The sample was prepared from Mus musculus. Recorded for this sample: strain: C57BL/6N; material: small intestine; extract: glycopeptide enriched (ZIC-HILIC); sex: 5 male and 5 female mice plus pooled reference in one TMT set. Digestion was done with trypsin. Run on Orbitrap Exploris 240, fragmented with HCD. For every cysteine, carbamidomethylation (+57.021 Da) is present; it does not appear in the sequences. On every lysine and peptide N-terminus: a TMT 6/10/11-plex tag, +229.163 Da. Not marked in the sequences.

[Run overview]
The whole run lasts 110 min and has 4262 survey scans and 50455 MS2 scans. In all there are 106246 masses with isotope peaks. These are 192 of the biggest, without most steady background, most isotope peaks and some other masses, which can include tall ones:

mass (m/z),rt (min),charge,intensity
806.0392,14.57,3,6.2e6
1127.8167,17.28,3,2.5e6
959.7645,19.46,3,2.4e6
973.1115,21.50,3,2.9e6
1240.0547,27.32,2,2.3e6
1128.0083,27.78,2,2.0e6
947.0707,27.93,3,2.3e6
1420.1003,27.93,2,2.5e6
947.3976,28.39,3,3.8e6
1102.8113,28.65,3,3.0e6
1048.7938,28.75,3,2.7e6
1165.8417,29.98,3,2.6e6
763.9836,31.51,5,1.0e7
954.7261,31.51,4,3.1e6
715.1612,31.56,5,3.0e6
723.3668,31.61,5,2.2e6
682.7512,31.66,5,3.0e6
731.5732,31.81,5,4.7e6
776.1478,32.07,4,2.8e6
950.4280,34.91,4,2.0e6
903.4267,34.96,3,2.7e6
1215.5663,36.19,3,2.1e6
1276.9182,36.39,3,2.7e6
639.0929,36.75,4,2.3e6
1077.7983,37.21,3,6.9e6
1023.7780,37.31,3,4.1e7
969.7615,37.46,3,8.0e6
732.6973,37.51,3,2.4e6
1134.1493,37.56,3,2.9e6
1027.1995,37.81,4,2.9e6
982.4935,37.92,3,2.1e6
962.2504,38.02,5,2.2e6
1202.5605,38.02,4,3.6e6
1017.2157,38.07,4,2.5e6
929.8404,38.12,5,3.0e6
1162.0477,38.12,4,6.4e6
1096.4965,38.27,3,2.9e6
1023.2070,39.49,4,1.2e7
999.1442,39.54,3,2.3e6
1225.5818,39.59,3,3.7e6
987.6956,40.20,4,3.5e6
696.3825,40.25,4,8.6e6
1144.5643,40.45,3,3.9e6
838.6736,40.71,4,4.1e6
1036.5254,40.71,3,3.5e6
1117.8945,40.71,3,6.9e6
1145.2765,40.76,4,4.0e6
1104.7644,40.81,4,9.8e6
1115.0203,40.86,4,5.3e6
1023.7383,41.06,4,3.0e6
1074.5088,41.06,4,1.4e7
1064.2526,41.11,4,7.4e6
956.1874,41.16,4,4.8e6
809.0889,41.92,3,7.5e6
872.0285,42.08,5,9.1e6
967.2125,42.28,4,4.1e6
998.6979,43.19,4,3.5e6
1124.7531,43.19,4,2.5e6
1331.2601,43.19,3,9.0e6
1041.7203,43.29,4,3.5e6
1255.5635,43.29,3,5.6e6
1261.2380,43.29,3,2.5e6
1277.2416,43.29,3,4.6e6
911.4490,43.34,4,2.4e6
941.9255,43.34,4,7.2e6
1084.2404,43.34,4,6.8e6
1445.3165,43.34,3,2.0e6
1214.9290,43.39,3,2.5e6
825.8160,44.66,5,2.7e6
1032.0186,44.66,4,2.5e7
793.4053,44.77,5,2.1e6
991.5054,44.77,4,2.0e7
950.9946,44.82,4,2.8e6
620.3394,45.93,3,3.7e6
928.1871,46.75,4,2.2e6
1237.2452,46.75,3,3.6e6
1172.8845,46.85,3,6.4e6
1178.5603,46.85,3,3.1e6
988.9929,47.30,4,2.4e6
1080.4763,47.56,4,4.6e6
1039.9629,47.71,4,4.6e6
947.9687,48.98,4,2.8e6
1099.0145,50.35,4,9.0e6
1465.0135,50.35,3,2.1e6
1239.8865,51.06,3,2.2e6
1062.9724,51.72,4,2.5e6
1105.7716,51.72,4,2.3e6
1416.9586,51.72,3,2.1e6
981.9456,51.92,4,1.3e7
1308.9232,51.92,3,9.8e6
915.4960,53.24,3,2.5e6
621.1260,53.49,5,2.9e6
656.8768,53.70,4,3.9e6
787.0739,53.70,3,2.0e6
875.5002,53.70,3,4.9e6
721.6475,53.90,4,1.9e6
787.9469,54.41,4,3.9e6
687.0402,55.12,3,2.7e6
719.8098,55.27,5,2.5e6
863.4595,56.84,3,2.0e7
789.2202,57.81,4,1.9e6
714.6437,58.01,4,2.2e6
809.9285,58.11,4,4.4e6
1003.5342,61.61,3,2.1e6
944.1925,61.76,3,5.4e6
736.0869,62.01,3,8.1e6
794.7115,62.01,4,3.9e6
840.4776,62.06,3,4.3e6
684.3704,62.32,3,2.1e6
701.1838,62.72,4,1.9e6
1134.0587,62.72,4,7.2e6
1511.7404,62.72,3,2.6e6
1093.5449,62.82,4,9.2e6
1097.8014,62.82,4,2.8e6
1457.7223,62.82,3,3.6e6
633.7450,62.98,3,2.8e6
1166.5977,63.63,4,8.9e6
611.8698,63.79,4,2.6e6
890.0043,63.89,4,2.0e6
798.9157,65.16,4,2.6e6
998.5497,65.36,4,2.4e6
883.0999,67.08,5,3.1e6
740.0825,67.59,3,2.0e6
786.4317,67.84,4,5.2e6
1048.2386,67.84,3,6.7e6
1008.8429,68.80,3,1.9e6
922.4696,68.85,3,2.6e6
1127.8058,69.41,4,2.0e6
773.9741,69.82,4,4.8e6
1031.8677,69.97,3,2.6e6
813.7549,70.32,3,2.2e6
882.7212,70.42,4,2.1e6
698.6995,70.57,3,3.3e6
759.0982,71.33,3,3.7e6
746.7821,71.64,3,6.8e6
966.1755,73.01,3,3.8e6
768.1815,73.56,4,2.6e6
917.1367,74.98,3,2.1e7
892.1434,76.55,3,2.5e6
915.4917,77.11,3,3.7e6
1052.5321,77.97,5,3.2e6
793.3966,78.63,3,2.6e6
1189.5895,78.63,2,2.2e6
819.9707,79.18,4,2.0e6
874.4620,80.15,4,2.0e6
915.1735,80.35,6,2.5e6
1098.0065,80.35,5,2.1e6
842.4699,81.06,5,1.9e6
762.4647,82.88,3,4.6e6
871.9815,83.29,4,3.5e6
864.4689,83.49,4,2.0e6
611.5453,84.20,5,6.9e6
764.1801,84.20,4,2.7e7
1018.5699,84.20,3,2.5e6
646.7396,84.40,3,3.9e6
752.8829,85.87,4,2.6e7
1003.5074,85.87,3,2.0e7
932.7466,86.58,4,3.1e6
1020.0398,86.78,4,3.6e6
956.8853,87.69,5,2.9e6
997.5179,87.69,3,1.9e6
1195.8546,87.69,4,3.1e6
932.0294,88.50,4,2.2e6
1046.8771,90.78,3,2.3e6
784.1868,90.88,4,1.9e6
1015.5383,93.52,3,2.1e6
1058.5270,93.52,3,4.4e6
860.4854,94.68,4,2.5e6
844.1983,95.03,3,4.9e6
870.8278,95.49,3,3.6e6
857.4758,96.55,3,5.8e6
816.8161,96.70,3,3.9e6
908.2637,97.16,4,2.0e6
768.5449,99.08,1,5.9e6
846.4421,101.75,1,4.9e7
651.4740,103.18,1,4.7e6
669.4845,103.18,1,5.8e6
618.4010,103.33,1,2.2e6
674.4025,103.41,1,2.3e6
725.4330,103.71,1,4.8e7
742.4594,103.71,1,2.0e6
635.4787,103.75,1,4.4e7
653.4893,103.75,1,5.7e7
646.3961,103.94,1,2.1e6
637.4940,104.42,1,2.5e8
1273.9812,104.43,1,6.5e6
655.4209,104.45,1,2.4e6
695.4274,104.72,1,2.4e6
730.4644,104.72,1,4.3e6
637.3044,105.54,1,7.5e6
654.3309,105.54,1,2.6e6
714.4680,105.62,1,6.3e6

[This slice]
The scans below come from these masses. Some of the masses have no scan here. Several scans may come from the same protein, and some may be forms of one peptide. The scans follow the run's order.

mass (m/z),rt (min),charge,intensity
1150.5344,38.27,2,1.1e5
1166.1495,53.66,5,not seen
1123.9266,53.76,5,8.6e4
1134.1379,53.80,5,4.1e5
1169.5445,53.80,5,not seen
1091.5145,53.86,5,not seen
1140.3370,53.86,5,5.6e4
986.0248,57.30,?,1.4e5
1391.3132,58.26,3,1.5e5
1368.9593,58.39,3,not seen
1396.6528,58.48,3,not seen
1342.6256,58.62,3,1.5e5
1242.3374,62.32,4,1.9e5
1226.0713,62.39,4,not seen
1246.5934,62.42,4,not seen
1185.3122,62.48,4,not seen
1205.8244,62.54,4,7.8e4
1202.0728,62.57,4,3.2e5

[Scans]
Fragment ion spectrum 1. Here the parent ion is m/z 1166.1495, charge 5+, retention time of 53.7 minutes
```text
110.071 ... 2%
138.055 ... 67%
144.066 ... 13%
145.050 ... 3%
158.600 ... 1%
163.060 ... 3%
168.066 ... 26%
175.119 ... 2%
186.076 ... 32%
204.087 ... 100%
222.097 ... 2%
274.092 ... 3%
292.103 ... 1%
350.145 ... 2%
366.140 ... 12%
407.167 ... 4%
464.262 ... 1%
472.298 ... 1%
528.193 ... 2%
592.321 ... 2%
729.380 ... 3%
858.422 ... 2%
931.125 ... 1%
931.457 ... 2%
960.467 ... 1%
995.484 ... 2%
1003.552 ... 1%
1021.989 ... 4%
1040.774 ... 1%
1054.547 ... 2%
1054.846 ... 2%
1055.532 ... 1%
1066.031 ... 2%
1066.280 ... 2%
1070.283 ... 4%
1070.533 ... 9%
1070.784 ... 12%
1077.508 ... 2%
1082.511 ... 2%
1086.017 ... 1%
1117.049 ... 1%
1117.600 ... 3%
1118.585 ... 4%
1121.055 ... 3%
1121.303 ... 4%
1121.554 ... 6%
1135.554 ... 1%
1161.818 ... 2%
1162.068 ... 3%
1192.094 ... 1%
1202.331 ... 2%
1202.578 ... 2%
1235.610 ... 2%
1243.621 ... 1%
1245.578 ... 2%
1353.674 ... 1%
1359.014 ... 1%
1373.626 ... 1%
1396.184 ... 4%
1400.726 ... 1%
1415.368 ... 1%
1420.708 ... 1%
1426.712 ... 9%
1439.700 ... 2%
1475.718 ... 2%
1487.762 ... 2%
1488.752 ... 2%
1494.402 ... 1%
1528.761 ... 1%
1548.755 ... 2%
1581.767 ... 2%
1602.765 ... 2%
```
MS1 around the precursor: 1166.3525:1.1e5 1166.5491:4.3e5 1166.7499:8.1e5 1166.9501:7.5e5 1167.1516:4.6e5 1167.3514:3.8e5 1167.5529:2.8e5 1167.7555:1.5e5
Leading candidate: LENITNPWSPSHSLVQPTLEQTQYSHEHQAAFR plus an N-glycan near 1752 Da; its composition is open 0.90
Peak annotations: 175.119 is y1 | 464.262 is y4 | 592.321 is y5 | 729.380 is y6 | 858.422 is y7 | 995.484 is y8 | 1082.511 is y9 | 1245.578 is y10 | 1373.626 is y11 | 1021.989 is y17 2+ | 1086.017 is y18 2+ | 1135.554 is y19 2+ | 1192.094 is y20 2+ | 1235.610 is y21 2+ | 1396.184 is y24 2+ | 931.125 is y24 3+ | 1439.700 is y25 2+ | 472.298 is b2 | 1077.508 is y18-NH3 2+ | 1488.752 is b24-NH3 2+ | 138.055 is HexNAc fragment oxonium | 144.066 is HexNAc fragment oxonium | 168.066 is HexNAc-2H2O oxonium | 186.076 is HexNAc-H2O oxonium | 204.087 is HexNAc oxonium | 274.092 is NeuAc-H2O oxonium | 292.103 is NeuAc oxonium | 366.140 is HexHexNAc oxonium | 528.193 is Hex2HexNAc oxonium | 1070.283 is Y1 4+ | 1121.055 is Y2 4+ | 1359.014 is Y0 3+ | 1426.712 is Y1 3+ | 1494.402 is Y2 3+ | 110.071 is imm H | 931.457 is y24 3+ iso1 | 1070.533 is Y1 4+ iso1 | 1070.784 is Y1 4+ iso2 | 1121.303 is Y2 4+ iso1 | 1121.554 is Y2 4+ iso2

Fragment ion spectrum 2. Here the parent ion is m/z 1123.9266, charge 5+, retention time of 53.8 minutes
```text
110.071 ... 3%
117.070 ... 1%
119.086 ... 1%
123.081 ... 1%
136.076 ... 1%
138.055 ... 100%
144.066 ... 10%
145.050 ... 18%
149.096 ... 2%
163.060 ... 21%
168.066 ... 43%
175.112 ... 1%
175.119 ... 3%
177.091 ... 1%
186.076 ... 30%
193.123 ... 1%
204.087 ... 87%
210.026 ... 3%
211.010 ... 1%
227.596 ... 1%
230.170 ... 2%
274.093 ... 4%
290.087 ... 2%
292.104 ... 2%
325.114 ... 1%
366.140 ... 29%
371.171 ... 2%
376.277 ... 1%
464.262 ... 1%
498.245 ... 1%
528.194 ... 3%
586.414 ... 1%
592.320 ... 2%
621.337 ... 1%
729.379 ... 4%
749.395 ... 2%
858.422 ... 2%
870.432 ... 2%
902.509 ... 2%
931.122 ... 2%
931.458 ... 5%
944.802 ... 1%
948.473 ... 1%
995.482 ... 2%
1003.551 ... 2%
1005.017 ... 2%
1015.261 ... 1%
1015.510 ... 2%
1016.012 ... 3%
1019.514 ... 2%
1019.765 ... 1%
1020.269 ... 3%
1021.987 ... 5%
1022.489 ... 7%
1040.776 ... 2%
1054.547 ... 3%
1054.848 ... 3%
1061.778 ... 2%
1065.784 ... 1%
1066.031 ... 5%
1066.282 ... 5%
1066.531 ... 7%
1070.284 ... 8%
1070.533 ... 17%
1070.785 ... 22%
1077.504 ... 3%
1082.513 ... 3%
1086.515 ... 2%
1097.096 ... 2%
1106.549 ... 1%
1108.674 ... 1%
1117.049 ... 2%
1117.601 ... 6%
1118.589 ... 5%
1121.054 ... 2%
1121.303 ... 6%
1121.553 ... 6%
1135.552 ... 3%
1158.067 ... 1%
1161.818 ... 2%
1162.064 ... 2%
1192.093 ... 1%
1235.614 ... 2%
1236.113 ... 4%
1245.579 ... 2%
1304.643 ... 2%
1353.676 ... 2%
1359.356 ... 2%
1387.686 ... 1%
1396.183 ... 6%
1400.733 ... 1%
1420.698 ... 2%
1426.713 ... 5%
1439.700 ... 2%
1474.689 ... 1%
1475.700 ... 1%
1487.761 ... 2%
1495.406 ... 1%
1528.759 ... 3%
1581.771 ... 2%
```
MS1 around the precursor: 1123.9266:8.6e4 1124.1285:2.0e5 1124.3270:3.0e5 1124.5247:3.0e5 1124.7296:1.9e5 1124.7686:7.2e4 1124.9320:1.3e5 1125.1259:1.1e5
Leading candidate: LENITNPWSPSHSLVQPTLEQTQYSHEHQAAFR with an N-glycan of about 1541 Da, composition not settled 0.90
Peak annotations: 175.119 is y1 | 464.262 is y4 | 592.320 is y5 | 729.379 is y6 | 858.422 is y7 | 995.482 is y8 | 498.245 is y8 2+ | 1082.513 is y9 | 1245.579 is y10 | 1474.689 is y12 | 1021.987 is y17 2+ | 1135.552 is y19 2+ | 1192.093 is y20 2+ | 1235.614 is y21 2+ | 1396.183 is y24 2+ | 931.122 is y24 3+ | 1439.700 is y25 2+ | 1077.504 is y18-NH3 2+ | 138.055 is HexNAc fragment oxonium | 144.066 is HexNAc fragment oxonium | 168.066 is HexNAc-2H2O oxonium | 186.076 is HexNAc-H2O oxonium | 204.087 is HexNAc oxonium | 366.140 is HexHexNAc oxonium | 528.194 is Hex2HexNAc oxonium | 1019.514 is Y0 4+ | 1070.284 is Y1 4+ | 1121.054 is Y2 4+ | 1426.713 is Y1 3+ | 371.171 is int PWS | 621.337 is int PSHSLV | 110.071 is imm H | 136.076 is imm Y | 230.170 is cleaved tag | 931.458 is y24 3+ iso1 | 1019.765 is Y0 4+ iso1 | 1022.489 is y17 2+ iso1 | 1070.533 is Y1 4+ iso1 | 1070.785 is Y1 4+ iso2 | 1121.303 is Y2 4+ iso1 | 1121.553 is Y2 4+ iso2 | 1236.113 is y21 2+ iso1 | 1475.700 is y12 iso1

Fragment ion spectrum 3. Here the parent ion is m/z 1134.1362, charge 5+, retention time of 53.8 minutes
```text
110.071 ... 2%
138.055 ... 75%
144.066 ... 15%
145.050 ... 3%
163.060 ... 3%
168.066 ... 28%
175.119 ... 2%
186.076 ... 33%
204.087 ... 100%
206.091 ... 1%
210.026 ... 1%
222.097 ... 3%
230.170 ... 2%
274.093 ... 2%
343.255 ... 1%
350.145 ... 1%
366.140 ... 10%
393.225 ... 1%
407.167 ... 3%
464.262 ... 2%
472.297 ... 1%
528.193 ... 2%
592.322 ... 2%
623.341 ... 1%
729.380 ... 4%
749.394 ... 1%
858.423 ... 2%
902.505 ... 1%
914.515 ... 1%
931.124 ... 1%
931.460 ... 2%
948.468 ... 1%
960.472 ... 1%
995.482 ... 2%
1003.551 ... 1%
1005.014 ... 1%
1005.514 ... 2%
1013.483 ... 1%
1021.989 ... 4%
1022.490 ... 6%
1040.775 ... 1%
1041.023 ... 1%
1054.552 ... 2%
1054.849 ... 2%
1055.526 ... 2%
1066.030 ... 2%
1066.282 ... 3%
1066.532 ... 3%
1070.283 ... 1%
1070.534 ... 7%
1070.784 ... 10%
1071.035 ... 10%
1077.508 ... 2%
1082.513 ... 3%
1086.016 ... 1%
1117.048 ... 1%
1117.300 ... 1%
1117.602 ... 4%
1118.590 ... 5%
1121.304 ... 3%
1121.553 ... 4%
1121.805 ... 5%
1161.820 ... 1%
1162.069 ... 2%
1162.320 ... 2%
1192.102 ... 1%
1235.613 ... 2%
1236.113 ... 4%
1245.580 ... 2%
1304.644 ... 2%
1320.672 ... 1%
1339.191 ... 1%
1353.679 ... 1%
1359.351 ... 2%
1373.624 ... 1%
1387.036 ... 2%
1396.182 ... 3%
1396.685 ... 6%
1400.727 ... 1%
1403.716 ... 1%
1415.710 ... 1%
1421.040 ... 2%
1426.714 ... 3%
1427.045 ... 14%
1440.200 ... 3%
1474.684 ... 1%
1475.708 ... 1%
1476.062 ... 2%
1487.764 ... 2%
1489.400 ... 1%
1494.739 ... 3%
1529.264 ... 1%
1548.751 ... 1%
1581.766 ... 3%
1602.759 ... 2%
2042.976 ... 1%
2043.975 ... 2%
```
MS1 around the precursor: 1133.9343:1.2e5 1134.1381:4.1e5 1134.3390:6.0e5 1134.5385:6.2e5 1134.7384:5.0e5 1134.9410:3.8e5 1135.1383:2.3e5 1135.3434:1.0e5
Leading candidate: no reliable match

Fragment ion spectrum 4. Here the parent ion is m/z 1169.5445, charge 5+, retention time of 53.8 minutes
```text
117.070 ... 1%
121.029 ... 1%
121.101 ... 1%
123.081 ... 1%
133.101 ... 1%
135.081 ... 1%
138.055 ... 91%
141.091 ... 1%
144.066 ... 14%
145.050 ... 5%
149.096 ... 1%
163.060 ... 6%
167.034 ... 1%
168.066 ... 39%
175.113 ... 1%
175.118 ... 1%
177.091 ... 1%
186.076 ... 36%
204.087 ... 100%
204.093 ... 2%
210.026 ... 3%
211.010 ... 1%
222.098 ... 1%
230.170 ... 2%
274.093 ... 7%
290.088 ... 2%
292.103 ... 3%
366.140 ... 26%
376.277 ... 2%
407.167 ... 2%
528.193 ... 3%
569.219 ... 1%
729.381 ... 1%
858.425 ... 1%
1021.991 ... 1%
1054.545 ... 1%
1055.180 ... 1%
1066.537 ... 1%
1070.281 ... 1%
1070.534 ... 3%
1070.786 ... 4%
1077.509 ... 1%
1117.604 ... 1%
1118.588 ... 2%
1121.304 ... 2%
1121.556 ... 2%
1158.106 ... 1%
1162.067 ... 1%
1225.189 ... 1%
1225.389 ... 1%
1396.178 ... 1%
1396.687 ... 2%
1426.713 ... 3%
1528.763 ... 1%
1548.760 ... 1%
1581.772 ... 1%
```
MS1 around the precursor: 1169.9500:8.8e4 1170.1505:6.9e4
Leading candidate: unknown

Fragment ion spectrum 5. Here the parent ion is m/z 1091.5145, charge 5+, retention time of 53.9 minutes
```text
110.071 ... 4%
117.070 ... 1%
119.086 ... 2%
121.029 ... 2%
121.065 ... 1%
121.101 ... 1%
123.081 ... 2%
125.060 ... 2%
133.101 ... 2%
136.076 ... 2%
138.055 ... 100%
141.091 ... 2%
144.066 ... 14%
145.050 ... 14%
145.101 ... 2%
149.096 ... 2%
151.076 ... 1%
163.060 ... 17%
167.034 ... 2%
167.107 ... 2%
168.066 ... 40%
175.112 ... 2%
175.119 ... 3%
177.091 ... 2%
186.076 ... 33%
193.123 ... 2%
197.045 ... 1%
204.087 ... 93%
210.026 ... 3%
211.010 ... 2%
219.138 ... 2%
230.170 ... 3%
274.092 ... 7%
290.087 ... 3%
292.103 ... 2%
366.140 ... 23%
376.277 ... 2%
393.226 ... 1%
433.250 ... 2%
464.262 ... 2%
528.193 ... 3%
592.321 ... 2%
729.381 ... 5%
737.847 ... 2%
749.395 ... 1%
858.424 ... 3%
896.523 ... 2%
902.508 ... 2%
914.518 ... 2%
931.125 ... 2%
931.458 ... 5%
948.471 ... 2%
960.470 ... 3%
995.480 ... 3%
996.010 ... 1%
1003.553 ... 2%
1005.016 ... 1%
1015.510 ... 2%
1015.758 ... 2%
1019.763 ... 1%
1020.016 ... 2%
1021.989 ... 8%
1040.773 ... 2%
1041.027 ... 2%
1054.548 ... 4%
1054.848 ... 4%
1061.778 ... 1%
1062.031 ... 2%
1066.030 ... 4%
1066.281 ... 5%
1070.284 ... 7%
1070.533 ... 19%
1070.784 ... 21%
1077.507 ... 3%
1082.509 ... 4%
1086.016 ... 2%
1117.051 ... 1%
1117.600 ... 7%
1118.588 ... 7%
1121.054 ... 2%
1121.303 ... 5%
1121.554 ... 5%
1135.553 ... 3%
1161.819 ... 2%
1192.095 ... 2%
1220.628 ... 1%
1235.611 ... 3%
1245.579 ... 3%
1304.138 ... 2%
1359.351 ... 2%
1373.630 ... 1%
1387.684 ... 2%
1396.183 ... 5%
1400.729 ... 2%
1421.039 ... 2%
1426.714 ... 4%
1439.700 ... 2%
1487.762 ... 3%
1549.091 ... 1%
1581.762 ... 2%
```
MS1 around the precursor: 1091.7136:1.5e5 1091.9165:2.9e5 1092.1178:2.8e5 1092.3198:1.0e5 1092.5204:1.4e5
Leading candidate: LENITNPWSPSHSLVQPTLEQTQYSHEHQAAFR carrying about 1379 Da of N-glycan of unsettled composition 0.90
Peak annotations: 175.119 is y1 | 393.226 is y3 | 464.262 is y4 | 592.321 is y5 | 729.381 is y6 | 858.424 is y7 | 995.480 is y8 | 1082.509 is y9 | 1245.579 is y10 | 1373.630 is y11 | 737.847 is y12 2+ | 1021.989 is y17 2+ | 1086.016 is y18 2+ | 1135.553 is y19 2+ | 1192.095 is y20 2+ | 1235.611 is y21 2+ | 1304.138 is y22 2+ | 1396.183 is y24 2+ | 931.125 is y24 3+ | 1439.700 is y25 2+ | 914.518 is b6 | 1077.507 is y18-NH3 2+ | 138.055 is HexNAc fragment oxonium | 144.066 is HexNAc fragment oxonium | 168.066 is HexNAc-2H2O oxonium | 186.076 is HexNAc-H2O oxonium | 204.087 is HexNAc oxonium | 366.140 is HexHexNAc oxonium | 528.193 is Hex2HexNAc oxonium | 1070.284 is Y1 4+ | 1121.054 is Y2 4+ | 1426.714 is Y1 3+ | 110.071 is imm H | 136.076 is imm Y | 230.170 is cleaved tag | 931.458 is y24 3+ iso1 | 1070.533 is Y1 4+ iso1 | 1070.784 is Y1 4+ iso2 | 1121.303 is Y2 4+ iso1 | 1121.554 is Y2 4+ iso2

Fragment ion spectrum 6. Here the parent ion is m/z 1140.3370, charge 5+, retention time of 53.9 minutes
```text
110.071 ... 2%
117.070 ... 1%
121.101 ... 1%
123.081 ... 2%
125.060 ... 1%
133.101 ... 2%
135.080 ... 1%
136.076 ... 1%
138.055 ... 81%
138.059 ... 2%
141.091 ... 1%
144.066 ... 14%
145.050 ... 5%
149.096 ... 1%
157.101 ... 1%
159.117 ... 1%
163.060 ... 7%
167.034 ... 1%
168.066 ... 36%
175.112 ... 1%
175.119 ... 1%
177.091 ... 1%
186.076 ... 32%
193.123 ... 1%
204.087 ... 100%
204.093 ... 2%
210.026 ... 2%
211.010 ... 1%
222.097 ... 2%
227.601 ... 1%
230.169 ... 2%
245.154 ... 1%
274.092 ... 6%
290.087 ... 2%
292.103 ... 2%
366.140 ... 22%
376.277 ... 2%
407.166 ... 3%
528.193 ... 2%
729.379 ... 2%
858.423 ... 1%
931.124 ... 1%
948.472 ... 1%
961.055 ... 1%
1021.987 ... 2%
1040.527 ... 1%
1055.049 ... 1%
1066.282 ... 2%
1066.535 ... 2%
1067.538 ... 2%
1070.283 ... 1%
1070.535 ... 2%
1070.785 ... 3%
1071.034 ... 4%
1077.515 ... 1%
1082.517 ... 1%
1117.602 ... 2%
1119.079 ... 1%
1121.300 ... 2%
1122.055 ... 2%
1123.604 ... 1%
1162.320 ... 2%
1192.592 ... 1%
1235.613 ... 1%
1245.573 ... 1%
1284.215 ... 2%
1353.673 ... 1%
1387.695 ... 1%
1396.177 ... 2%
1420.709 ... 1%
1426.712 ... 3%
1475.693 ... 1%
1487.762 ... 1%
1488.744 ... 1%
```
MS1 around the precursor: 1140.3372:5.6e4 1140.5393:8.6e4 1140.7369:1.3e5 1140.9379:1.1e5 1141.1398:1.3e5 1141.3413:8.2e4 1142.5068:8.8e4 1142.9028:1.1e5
Leading candidate: no peptide assigned

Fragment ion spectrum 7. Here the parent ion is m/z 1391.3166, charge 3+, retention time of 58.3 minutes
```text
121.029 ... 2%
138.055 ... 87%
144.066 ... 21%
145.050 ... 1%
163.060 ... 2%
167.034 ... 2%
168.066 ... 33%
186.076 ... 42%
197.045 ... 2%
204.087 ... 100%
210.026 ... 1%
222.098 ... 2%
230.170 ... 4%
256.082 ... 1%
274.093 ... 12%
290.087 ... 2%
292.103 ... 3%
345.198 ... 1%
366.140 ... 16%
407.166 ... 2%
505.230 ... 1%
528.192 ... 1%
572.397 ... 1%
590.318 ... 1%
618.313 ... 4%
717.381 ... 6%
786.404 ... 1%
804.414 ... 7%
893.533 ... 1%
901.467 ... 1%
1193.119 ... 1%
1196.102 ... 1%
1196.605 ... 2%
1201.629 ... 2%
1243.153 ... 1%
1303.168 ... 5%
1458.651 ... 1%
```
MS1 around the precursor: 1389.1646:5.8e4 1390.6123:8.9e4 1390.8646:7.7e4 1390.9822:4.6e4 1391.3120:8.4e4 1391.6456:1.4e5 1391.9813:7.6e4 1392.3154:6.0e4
Leading candidate: DCLVSPPFSYNGTYKPV plus an N-glycan near 1769 Da; its composition is open, taking the precursor as the M+1 isotope peak 0.90
Peak annotations: 572.397 is y3 | 893.533 is y6 | 345.198 is b1 | 505.230 is b2 | 618.313 is b3 | 717.381 is b4 | 804.414 is b5 | 901.467 is b6 | 786.404 is b5-H2O | 590.318 is a3 | 138.055 is HexNAc fragment oxonium | 144.066 is HexNAc fragment oxonium | 168.066 is HexNAc-2H2O oxonium | 186.076 is HexNAc-H2O oxonium | 204.087 is HexNAc oxonium | 366.140 is HexHexNAc oxonium | 528.192 is Hex2HexNAc oxonium | 1201.629 is Y0 2+ | 1303.168 is Y1 2+ | 230.170 is cleaved tag

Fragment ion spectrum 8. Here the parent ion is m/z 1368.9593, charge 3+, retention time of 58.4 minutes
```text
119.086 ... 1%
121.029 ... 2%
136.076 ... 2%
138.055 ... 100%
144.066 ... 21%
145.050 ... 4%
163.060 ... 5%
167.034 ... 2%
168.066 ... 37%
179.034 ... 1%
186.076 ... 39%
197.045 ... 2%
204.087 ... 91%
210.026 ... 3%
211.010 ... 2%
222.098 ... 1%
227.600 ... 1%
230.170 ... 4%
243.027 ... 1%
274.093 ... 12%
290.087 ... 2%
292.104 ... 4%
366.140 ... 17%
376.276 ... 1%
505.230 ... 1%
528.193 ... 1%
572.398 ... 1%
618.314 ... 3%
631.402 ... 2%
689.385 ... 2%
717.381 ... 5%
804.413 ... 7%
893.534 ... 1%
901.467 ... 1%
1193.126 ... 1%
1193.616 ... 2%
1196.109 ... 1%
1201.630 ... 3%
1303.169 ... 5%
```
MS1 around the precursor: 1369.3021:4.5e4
Leading candidate: DCLVSPPFSYNGTYKPV with an N-glycan of about 1703 Da, composition not settled 0.90
Peak annotations: 572.398 is y3 | 893.534 is y6 | 505.230 is b2 | 618.314 is b3 | 717.381 is b4 | 804.413 is b5 | 901.467 is b6 | 689.385 is a4 | 138.055 is HexNAc fragment oxonium | 144.066 is HexNAc fragment oxonium | 168.066 is HexNAc-2H2O oxonium | 186.076 is HexNAc-H2O oxonium | 204.087 is HexNAc oxonium | 366.140 is HexHexNAc oxonium | 528.193 is Hex2HexNAc oxonium | 1201.630 is Y0 2+ | 1303.169 is Y1 2+ | 136.076 is imm Y | 230.170 is cleaved tag

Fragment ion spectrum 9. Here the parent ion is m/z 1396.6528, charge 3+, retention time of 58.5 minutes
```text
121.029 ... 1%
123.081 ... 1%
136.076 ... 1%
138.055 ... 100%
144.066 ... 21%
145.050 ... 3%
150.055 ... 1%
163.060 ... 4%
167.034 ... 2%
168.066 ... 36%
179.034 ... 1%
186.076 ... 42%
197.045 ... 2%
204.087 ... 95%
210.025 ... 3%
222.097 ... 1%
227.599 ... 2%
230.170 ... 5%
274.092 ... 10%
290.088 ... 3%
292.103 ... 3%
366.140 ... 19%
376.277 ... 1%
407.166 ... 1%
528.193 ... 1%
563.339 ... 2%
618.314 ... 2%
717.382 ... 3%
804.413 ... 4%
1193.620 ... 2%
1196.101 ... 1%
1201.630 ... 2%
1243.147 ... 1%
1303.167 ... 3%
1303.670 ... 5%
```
Leading candidate: no confident match

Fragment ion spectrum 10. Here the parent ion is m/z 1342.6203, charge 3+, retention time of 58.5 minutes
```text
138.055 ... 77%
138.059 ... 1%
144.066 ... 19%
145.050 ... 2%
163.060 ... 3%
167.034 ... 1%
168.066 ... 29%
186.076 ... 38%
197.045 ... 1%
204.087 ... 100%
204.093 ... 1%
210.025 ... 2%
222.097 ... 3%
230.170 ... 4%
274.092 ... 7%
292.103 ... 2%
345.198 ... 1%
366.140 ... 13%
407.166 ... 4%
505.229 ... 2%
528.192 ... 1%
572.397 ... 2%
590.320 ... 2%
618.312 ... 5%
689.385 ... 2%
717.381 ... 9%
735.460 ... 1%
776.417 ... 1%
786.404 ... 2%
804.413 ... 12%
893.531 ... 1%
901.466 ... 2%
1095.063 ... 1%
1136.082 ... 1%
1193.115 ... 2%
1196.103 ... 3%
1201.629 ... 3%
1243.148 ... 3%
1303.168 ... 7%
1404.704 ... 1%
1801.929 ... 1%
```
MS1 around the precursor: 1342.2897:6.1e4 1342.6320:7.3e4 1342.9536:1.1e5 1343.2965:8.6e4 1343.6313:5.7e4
Leading candidate: DCLVSPPFSYNGTYKPV with an N-glycan of about 1623 Da, composition not settled, taking the precursor as the M+1 isotope peak 0.90
Peak annotations: 572.397 is y3 | 735.460 is y4 | 893.531 is y6 | 345.198 is b1 | 505.229 is b2 | 618.312 is b3 | 717.381 is b4 | 804.413 is b5 | 901.466 is b6 | 786.404 is b5-H2O | 590.320 is a3 | 689.385 is a4 | 776.417 is a5 | 138.055 is HexNAc fragment oxonium | 144.066 is HexNAc fragment oxonium | 168.066 is HexNAc-2H2O oxonium | 186.076 is HexNAc-H2O oxonium | 204.087 is HexNAc oxonium | 366.140 is HexHexNAc oxonium | 528.192 is Hex2HexNAc oxonium | 1201.629 is Y0 2+ | 1303.168 is Y1 2+ | 1404.704 is Y2 2+ | 230.170 is cleaved tag

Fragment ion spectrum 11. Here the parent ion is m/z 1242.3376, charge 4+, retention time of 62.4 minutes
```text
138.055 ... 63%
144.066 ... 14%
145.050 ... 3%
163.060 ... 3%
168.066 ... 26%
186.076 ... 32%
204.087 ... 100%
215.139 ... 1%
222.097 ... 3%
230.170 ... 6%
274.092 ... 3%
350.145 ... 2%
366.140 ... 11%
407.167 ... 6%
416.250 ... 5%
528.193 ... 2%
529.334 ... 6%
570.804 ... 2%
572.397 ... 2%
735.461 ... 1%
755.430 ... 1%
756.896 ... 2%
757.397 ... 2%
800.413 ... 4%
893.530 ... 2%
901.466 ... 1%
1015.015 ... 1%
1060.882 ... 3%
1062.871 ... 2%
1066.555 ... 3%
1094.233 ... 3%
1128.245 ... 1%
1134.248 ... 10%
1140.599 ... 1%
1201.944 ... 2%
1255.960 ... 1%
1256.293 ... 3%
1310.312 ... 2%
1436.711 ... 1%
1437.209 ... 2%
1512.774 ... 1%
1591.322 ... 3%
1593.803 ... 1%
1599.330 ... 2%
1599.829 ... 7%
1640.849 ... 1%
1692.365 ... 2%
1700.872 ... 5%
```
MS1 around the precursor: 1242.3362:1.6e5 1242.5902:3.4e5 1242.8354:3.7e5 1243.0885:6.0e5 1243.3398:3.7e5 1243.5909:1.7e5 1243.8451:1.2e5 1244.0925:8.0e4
Leading candidate: WIPENRDCLVSPPFSYNGTYKPV, glycosylated (about 1769 Da of glycan, composition uncertain) 0.90
Peak annotations: 215.139 is y2 | 572.397 is y3 | 735.461 is y4 | 893.530 is y6 | 416.250 is b1 | 529.334 is b2 | 755.430 is b4 | 1140.599 is b7 | 570.804 is b7 2+ | 1512.774 is b10 | 756.896 is b10 2+ | 1599.829 is b11 | 800.413 is b11 2+ | 138.055 is HexNAc fragment oxonium | 144.066 is HexNAc fragment oxonium | 168.066 is HexNAc-2H2O oxonium | 186.076 is HexNAc-H2O oxonium | 204.087 is HexNAc oxonium | 366.140 is HexHexNAc oxonium | 528.193 is Hex2HexNAc oxonium | 1066.555 is Y0 3+ | 1134.248 is Y1 3+ | 1201.944 is Y2 3+ | 1255.960 is Y3 3+ | 1599.330 is Y0 2+ | 1700.872 is Y1 2+ | 230.170 is cleaved tag | 757.397 is b10 2+ iso1 | 1256.293 is Y3 3+ iso1

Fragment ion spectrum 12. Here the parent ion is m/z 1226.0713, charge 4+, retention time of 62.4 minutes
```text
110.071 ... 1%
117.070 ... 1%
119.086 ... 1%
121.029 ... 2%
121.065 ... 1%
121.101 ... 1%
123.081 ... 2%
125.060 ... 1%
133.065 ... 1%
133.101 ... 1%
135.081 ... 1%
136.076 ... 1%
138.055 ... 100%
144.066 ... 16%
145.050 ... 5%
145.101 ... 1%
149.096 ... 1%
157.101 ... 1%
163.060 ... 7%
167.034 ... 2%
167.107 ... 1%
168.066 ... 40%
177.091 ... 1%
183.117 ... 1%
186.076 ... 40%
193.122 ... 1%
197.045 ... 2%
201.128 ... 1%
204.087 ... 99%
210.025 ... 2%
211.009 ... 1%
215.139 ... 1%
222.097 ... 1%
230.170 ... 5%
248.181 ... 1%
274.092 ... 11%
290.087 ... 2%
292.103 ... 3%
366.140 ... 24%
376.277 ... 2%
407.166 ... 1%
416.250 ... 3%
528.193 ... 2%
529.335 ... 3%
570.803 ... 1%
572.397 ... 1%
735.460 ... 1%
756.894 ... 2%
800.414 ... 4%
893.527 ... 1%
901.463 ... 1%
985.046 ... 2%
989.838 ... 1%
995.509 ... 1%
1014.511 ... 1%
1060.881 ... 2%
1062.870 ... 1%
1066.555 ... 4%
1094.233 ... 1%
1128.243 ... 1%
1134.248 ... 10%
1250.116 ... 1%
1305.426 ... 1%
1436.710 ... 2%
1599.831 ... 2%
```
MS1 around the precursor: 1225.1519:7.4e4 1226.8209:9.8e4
Leading candidate: WIPENRDCLVSPPFSYNGTYKPV, glycosylated (about 1703 Da of glycan, composition uncertain), taking the precursor as the M+1 isotope peak 0.90
Peak annotations: 215.139 is y2 | 572.397 is y3 | 735.460 is y4 | 893.527 is y6 | 416.250 is b1 | 529.335 is b2 | 570.803 is b7 2+ | 756.894 is b10 2+ | 800.414 is b11 2+ | 1014.511 is b15 2+ | 138.055 is HexNAc fragment oxonium | 144.066 is HexNAc fragment oxonium | 168.066 is HexNAc-2H2O oxonium | 186.076 is HexNAc-H2O oxonium | 204.087 is HexNAc oxonium | 366.140 is HexHexNAc oxonium | 528.193 is Hex2HexNAc oxonium | 1066.555 is Y0 3+ | 1134.248 is Y1 3+ | 136.076 is imm Y | 230.170 is cleaved tag

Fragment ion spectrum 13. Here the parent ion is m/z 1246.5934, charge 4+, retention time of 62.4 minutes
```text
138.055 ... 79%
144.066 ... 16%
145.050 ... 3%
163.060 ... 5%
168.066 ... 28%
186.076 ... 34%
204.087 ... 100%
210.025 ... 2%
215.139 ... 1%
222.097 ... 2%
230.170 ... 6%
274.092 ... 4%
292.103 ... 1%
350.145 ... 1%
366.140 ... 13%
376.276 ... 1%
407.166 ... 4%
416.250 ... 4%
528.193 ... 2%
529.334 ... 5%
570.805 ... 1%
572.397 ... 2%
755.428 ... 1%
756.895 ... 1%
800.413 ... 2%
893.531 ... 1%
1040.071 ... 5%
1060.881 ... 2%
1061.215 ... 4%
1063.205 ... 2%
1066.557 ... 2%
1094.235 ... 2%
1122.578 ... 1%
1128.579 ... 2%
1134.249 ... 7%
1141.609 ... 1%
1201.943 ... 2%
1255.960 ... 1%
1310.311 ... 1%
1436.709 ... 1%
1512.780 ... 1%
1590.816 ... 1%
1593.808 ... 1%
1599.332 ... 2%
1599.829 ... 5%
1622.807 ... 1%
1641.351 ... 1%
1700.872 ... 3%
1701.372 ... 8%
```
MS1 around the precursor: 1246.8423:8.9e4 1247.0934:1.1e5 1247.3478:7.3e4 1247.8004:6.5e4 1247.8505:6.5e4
Leading candidate: WIPENRDCLVSPPFSYNGTYKPV plus an N-glycan near 1785 Da; its composition is open, taking the precursor as the M+1 isotope peak 0.90
Peak annotations: 215.139 is y2 | 572.397 is y3 | 893.531 is y6 | 416.250 is b1 | 529.334 is b2 | 755.428 is b4 | 570.805 is b7 2+ | 1512.780 is b10 | 756.895 is b10 2+ | 1599.829 is b11 | 800.413 is b11 2+ | 138.055 is HexNAc fragment oxonium | 144.066 is HexNAc fragment oxonium | 168.066 is HexNAc-2H2O oxonium | 186.076 is HexNAc-H2O oxonium | 204.087 is HexNAc oxonium | 366.140 is HexHexNAc oxonium | 528.193 is Hex2HexNAc oxonium | 1066.557 is Y0 3+ | 1134.249 is Y1 3+ | 1201.943 is Y2 3+ | 1255.960 is Y3 3+ | 1599.332 is Y0 2+ | 1700.872 is Y1 2+ | 230.170 is cleaved tag | 1701.372 is Y1 2+ iso1

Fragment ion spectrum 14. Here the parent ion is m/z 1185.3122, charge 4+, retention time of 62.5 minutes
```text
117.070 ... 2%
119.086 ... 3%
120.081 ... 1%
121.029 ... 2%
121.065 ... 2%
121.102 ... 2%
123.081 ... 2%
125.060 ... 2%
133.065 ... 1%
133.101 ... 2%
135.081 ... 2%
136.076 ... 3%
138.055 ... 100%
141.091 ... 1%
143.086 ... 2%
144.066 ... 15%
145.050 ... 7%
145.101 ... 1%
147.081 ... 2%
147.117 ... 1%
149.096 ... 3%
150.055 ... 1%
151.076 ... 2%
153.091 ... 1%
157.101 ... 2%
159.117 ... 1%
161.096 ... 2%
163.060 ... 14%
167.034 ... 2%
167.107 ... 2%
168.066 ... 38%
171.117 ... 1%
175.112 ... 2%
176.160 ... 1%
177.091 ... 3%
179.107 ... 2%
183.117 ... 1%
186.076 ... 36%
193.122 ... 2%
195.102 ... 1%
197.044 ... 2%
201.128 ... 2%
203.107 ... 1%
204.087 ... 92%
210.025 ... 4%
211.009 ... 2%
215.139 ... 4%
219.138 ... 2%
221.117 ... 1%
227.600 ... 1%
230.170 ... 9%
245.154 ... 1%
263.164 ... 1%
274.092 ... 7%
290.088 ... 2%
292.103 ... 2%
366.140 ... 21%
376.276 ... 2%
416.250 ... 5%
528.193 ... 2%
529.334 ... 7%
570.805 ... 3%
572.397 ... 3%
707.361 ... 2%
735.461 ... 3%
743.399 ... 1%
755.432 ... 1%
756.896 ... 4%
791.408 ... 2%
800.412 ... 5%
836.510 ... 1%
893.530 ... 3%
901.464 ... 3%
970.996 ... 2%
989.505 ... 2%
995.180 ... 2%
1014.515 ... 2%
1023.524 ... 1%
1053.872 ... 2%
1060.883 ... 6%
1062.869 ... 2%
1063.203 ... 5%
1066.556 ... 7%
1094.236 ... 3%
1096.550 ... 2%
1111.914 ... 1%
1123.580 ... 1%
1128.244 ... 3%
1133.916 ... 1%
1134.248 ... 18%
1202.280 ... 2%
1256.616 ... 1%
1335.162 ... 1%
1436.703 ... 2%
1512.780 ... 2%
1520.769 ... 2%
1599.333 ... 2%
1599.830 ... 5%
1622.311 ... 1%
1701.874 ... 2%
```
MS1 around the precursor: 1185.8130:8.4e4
Leading candidate: WIPENRDCLVSPPFSYNGTYKPV plus an N-glycan near 1541 Da; its composition is open 0.90
Peak annotations: 215.139 is y2 | 572.397 is y3 | 735.461 is y4 | 836.510 is y5 | 893.530 is y6 | 1335.162 is y21 2+ | 416.250 is b1 | 529.334 is b2 | 755.432 is b4 | 570.805 is b7 2+ | 707.361 is b9 2+ | 1512.780 is b10 | 756.896 is b10 2+ | 1599.830 is b11 | 800.412 is b11 2+ | 970.996 is b14 2+ | 1014.515 is b15 2+ | 995.180 is b21 3+ | 1123.580 is b7-NH3 | 791.408 is b11-H2O 2+ | 138.055 is HexNAc fragment oxonium | 144.066 is HexNAc fragment oxonium | 168.066 is HexNAc-2H2O oxonium | 186.076 is HexNAc-H2O oxonium | 204.087 is HexNAc oxonium | 366.140 is HexHexNAc oxonium | 528.193 is Hex2HexNAc oxonium | 1066.556 is Y0 3+ | 1134.248 is Y1 3+ | 1599.333 is Y0 2+ | 120.081 is imm F | 136.076 is imm Y | 230.170 is cleaved tag

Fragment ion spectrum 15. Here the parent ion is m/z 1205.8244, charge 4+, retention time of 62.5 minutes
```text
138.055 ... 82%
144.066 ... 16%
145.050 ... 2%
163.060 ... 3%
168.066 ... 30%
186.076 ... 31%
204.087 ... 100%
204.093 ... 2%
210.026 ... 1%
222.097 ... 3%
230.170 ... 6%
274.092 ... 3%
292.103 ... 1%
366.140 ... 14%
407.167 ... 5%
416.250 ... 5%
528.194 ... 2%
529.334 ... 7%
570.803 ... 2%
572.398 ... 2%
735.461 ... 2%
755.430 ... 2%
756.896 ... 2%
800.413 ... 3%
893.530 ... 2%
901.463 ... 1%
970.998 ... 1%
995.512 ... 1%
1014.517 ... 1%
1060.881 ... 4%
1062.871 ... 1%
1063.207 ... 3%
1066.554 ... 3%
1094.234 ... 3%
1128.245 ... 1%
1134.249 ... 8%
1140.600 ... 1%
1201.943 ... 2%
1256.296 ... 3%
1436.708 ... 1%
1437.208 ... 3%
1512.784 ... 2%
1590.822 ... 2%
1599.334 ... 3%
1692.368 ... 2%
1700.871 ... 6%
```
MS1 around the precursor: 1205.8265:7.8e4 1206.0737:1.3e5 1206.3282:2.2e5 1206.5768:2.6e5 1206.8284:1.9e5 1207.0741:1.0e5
Leading candidate: WIPENRDCLVSPPFSYNGTYKPV with an N-glycan of about 1623 Da, composition not settled 0.90
Peak annotations: 572.398 is y3 | 735.461 is y4 | 893.530 is y6 | 416.250 is b1 | 529.334 is b2 | 755.430 is b4 | 1140.600 is b7 | 570.803 is b7 2+ | 1512.784 is b10 | 756.896 is b10 2+ | 800.413 is b11 2+ | 970.998 is b14 2+ | 1014.517 is b15 2+ | 138.055 is HexNAc fragment oxonium | 144.066 is HexNAc fragment oxonium | 168.066 is HexNAc-2H2O oxonium | 186.076 is HexNAc-H2O oxonium | 204.087 is HexNAc oxonium | 366.140 is HexHexNAc oxonium | 528.194 is Hex2HexNAc oxonium | 1066.554 is Y0 3+ | 1134.249 is Y1 3+ | 1201.943 is Y2 3+ | 1599.334 is Y0 2+ | 1700.871 is Y1 2+ | 230.170 is cleaved tag

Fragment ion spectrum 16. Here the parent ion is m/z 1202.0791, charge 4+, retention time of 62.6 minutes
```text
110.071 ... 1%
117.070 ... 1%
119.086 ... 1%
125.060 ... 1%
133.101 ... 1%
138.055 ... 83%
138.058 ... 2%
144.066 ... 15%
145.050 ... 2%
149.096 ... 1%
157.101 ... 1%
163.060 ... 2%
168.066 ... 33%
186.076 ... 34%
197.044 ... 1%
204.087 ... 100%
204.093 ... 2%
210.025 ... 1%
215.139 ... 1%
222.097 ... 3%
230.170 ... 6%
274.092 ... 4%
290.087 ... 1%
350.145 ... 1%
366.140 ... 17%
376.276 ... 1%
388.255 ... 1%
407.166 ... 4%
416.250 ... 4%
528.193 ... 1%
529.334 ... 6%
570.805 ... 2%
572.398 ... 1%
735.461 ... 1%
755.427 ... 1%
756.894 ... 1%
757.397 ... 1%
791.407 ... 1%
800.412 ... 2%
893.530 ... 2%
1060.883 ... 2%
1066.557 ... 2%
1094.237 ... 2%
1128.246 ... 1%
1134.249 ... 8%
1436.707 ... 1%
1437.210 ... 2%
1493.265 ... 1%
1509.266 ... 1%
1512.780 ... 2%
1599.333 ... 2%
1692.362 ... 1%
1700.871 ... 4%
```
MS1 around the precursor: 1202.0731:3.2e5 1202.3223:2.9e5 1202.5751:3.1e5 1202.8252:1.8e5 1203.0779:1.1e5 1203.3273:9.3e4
Leading candidate: WIPENRDCLVSPPFSYNGTYKPV with an N-glycan of about 1607 Da, composition not settled, taking the precursor as the M+1 isotope peak 0.90
Peak annotations: 215.139 is y2 | 572.398 is y3 | 735.461 is y4 | 893.530 is y6 | 416.250 is b1 | 529.334 is b2 | 755.427 is b4 | 570.805 is b7 2+ | 1512.780 is b10 | 756.894 is b10 2+ | 800.412 is b11 2+ | 791.407 is b11-H2O 2+ | 388.255 is a1 | 138.055 is HexNAc fragment oxonium | 144.066 is HexNAc fragment oxonium | 168.066 is HexNAc-2H2O oxonium | 186.076 is HexNAc-H2O oxonium | 204.087 is HexNAc oxonium | 366.140 is HexHexNAc oxonium | 528.193 is Hex2HexNAc oxonium | 1066.557 is Y0 3+ | 1134.249 is Y1 3+ | 1599.333 is Y0 2+ | 1700.871 is Y1 2+ | 230.170 is cleaved tag | 757.397 is b10 2+ iso1

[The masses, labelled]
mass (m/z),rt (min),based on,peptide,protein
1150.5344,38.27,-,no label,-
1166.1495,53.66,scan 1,"LENITNPWSPSHSLVQPTLEQTQYSHEHQAAFR with an N-glycan of about 1752 Da, composition not settled",Aoc1
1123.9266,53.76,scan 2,LENITNPWSPSHSLVQPTLEQTQYSHEHQAAFR plus an N-glycan near 1541 Da; its composition is open,Aoc1
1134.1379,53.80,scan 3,no label,-
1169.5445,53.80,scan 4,no label,-
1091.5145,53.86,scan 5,LENITNPWSPSHSLVQPTLEQTQYSHEHQAAFR carrying about 1379 Da of N-glycan of unsettled composition,Aoc1
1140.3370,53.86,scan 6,no label,-
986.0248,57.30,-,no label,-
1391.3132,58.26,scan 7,"DCLVSPPFSYNGTYKPV carrying about 1769 Da of N-glycan of unsettled composition, taking the precursor as the M+1 isotope peak",Aoc1
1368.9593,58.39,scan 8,"DCLVSPPFSYNGTYKPV with an N-glycan of about 1703 Da, composition not settled",Aoc1
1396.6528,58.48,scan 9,no label,-
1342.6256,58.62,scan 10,"DCLVSPPFSYNGTYKPV carrying about 1623 Da of N-glycan of unsettled composition, taking the precursor as the M+1 isotope peak",Aoc1
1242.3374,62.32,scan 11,WIPENRDCLVSPPFSYNGTYKPV carrying about 1769 Da of N-glycan of unsettled composition,Aoc1
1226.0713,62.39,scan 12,"WIPENRDCLVSPPFSYNGTYKPV carrying about 1703 Da of N-glycan of unsettled composition, taking the precursor as the M+1 isotope peak",Aoc1
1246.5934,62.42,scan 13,"WIPENRDCLVSPPFSYNGTYKPV, glycosylated (about 1785 Da of glycan, composition uncertain), taking the precursor as the M+1 isotope peak",Aoc1
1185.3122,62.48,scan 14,WIPENRDCLVSPPFSYNGTYKPV plus an N-glycan near 1541 Da; its composition is open,Aoc1
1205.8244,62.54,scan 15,"WIPENRDCLVSPPFSYNGTYKPV, glycosylated (about 1623 Da of glycan, composition uncertain)",Aoc1
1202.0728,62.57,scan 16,"WIPENRDCLVSPPFSYNGTYKPV, glycosylated (about 1607 Da of glycan, composition uncertain), taking the precursor as the M+1 isotope peak",Aoc1

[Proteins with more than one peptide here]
- Scans 1, 2, 5, 7, 8, 10, 11, 12, 13, 14, 15 and 16: 3 peptides of Diamine oxidase [copper-containing] (Aoc1, Q8JZQ5). These scans cover residues 536-568 and 729-751 of its 751 residues.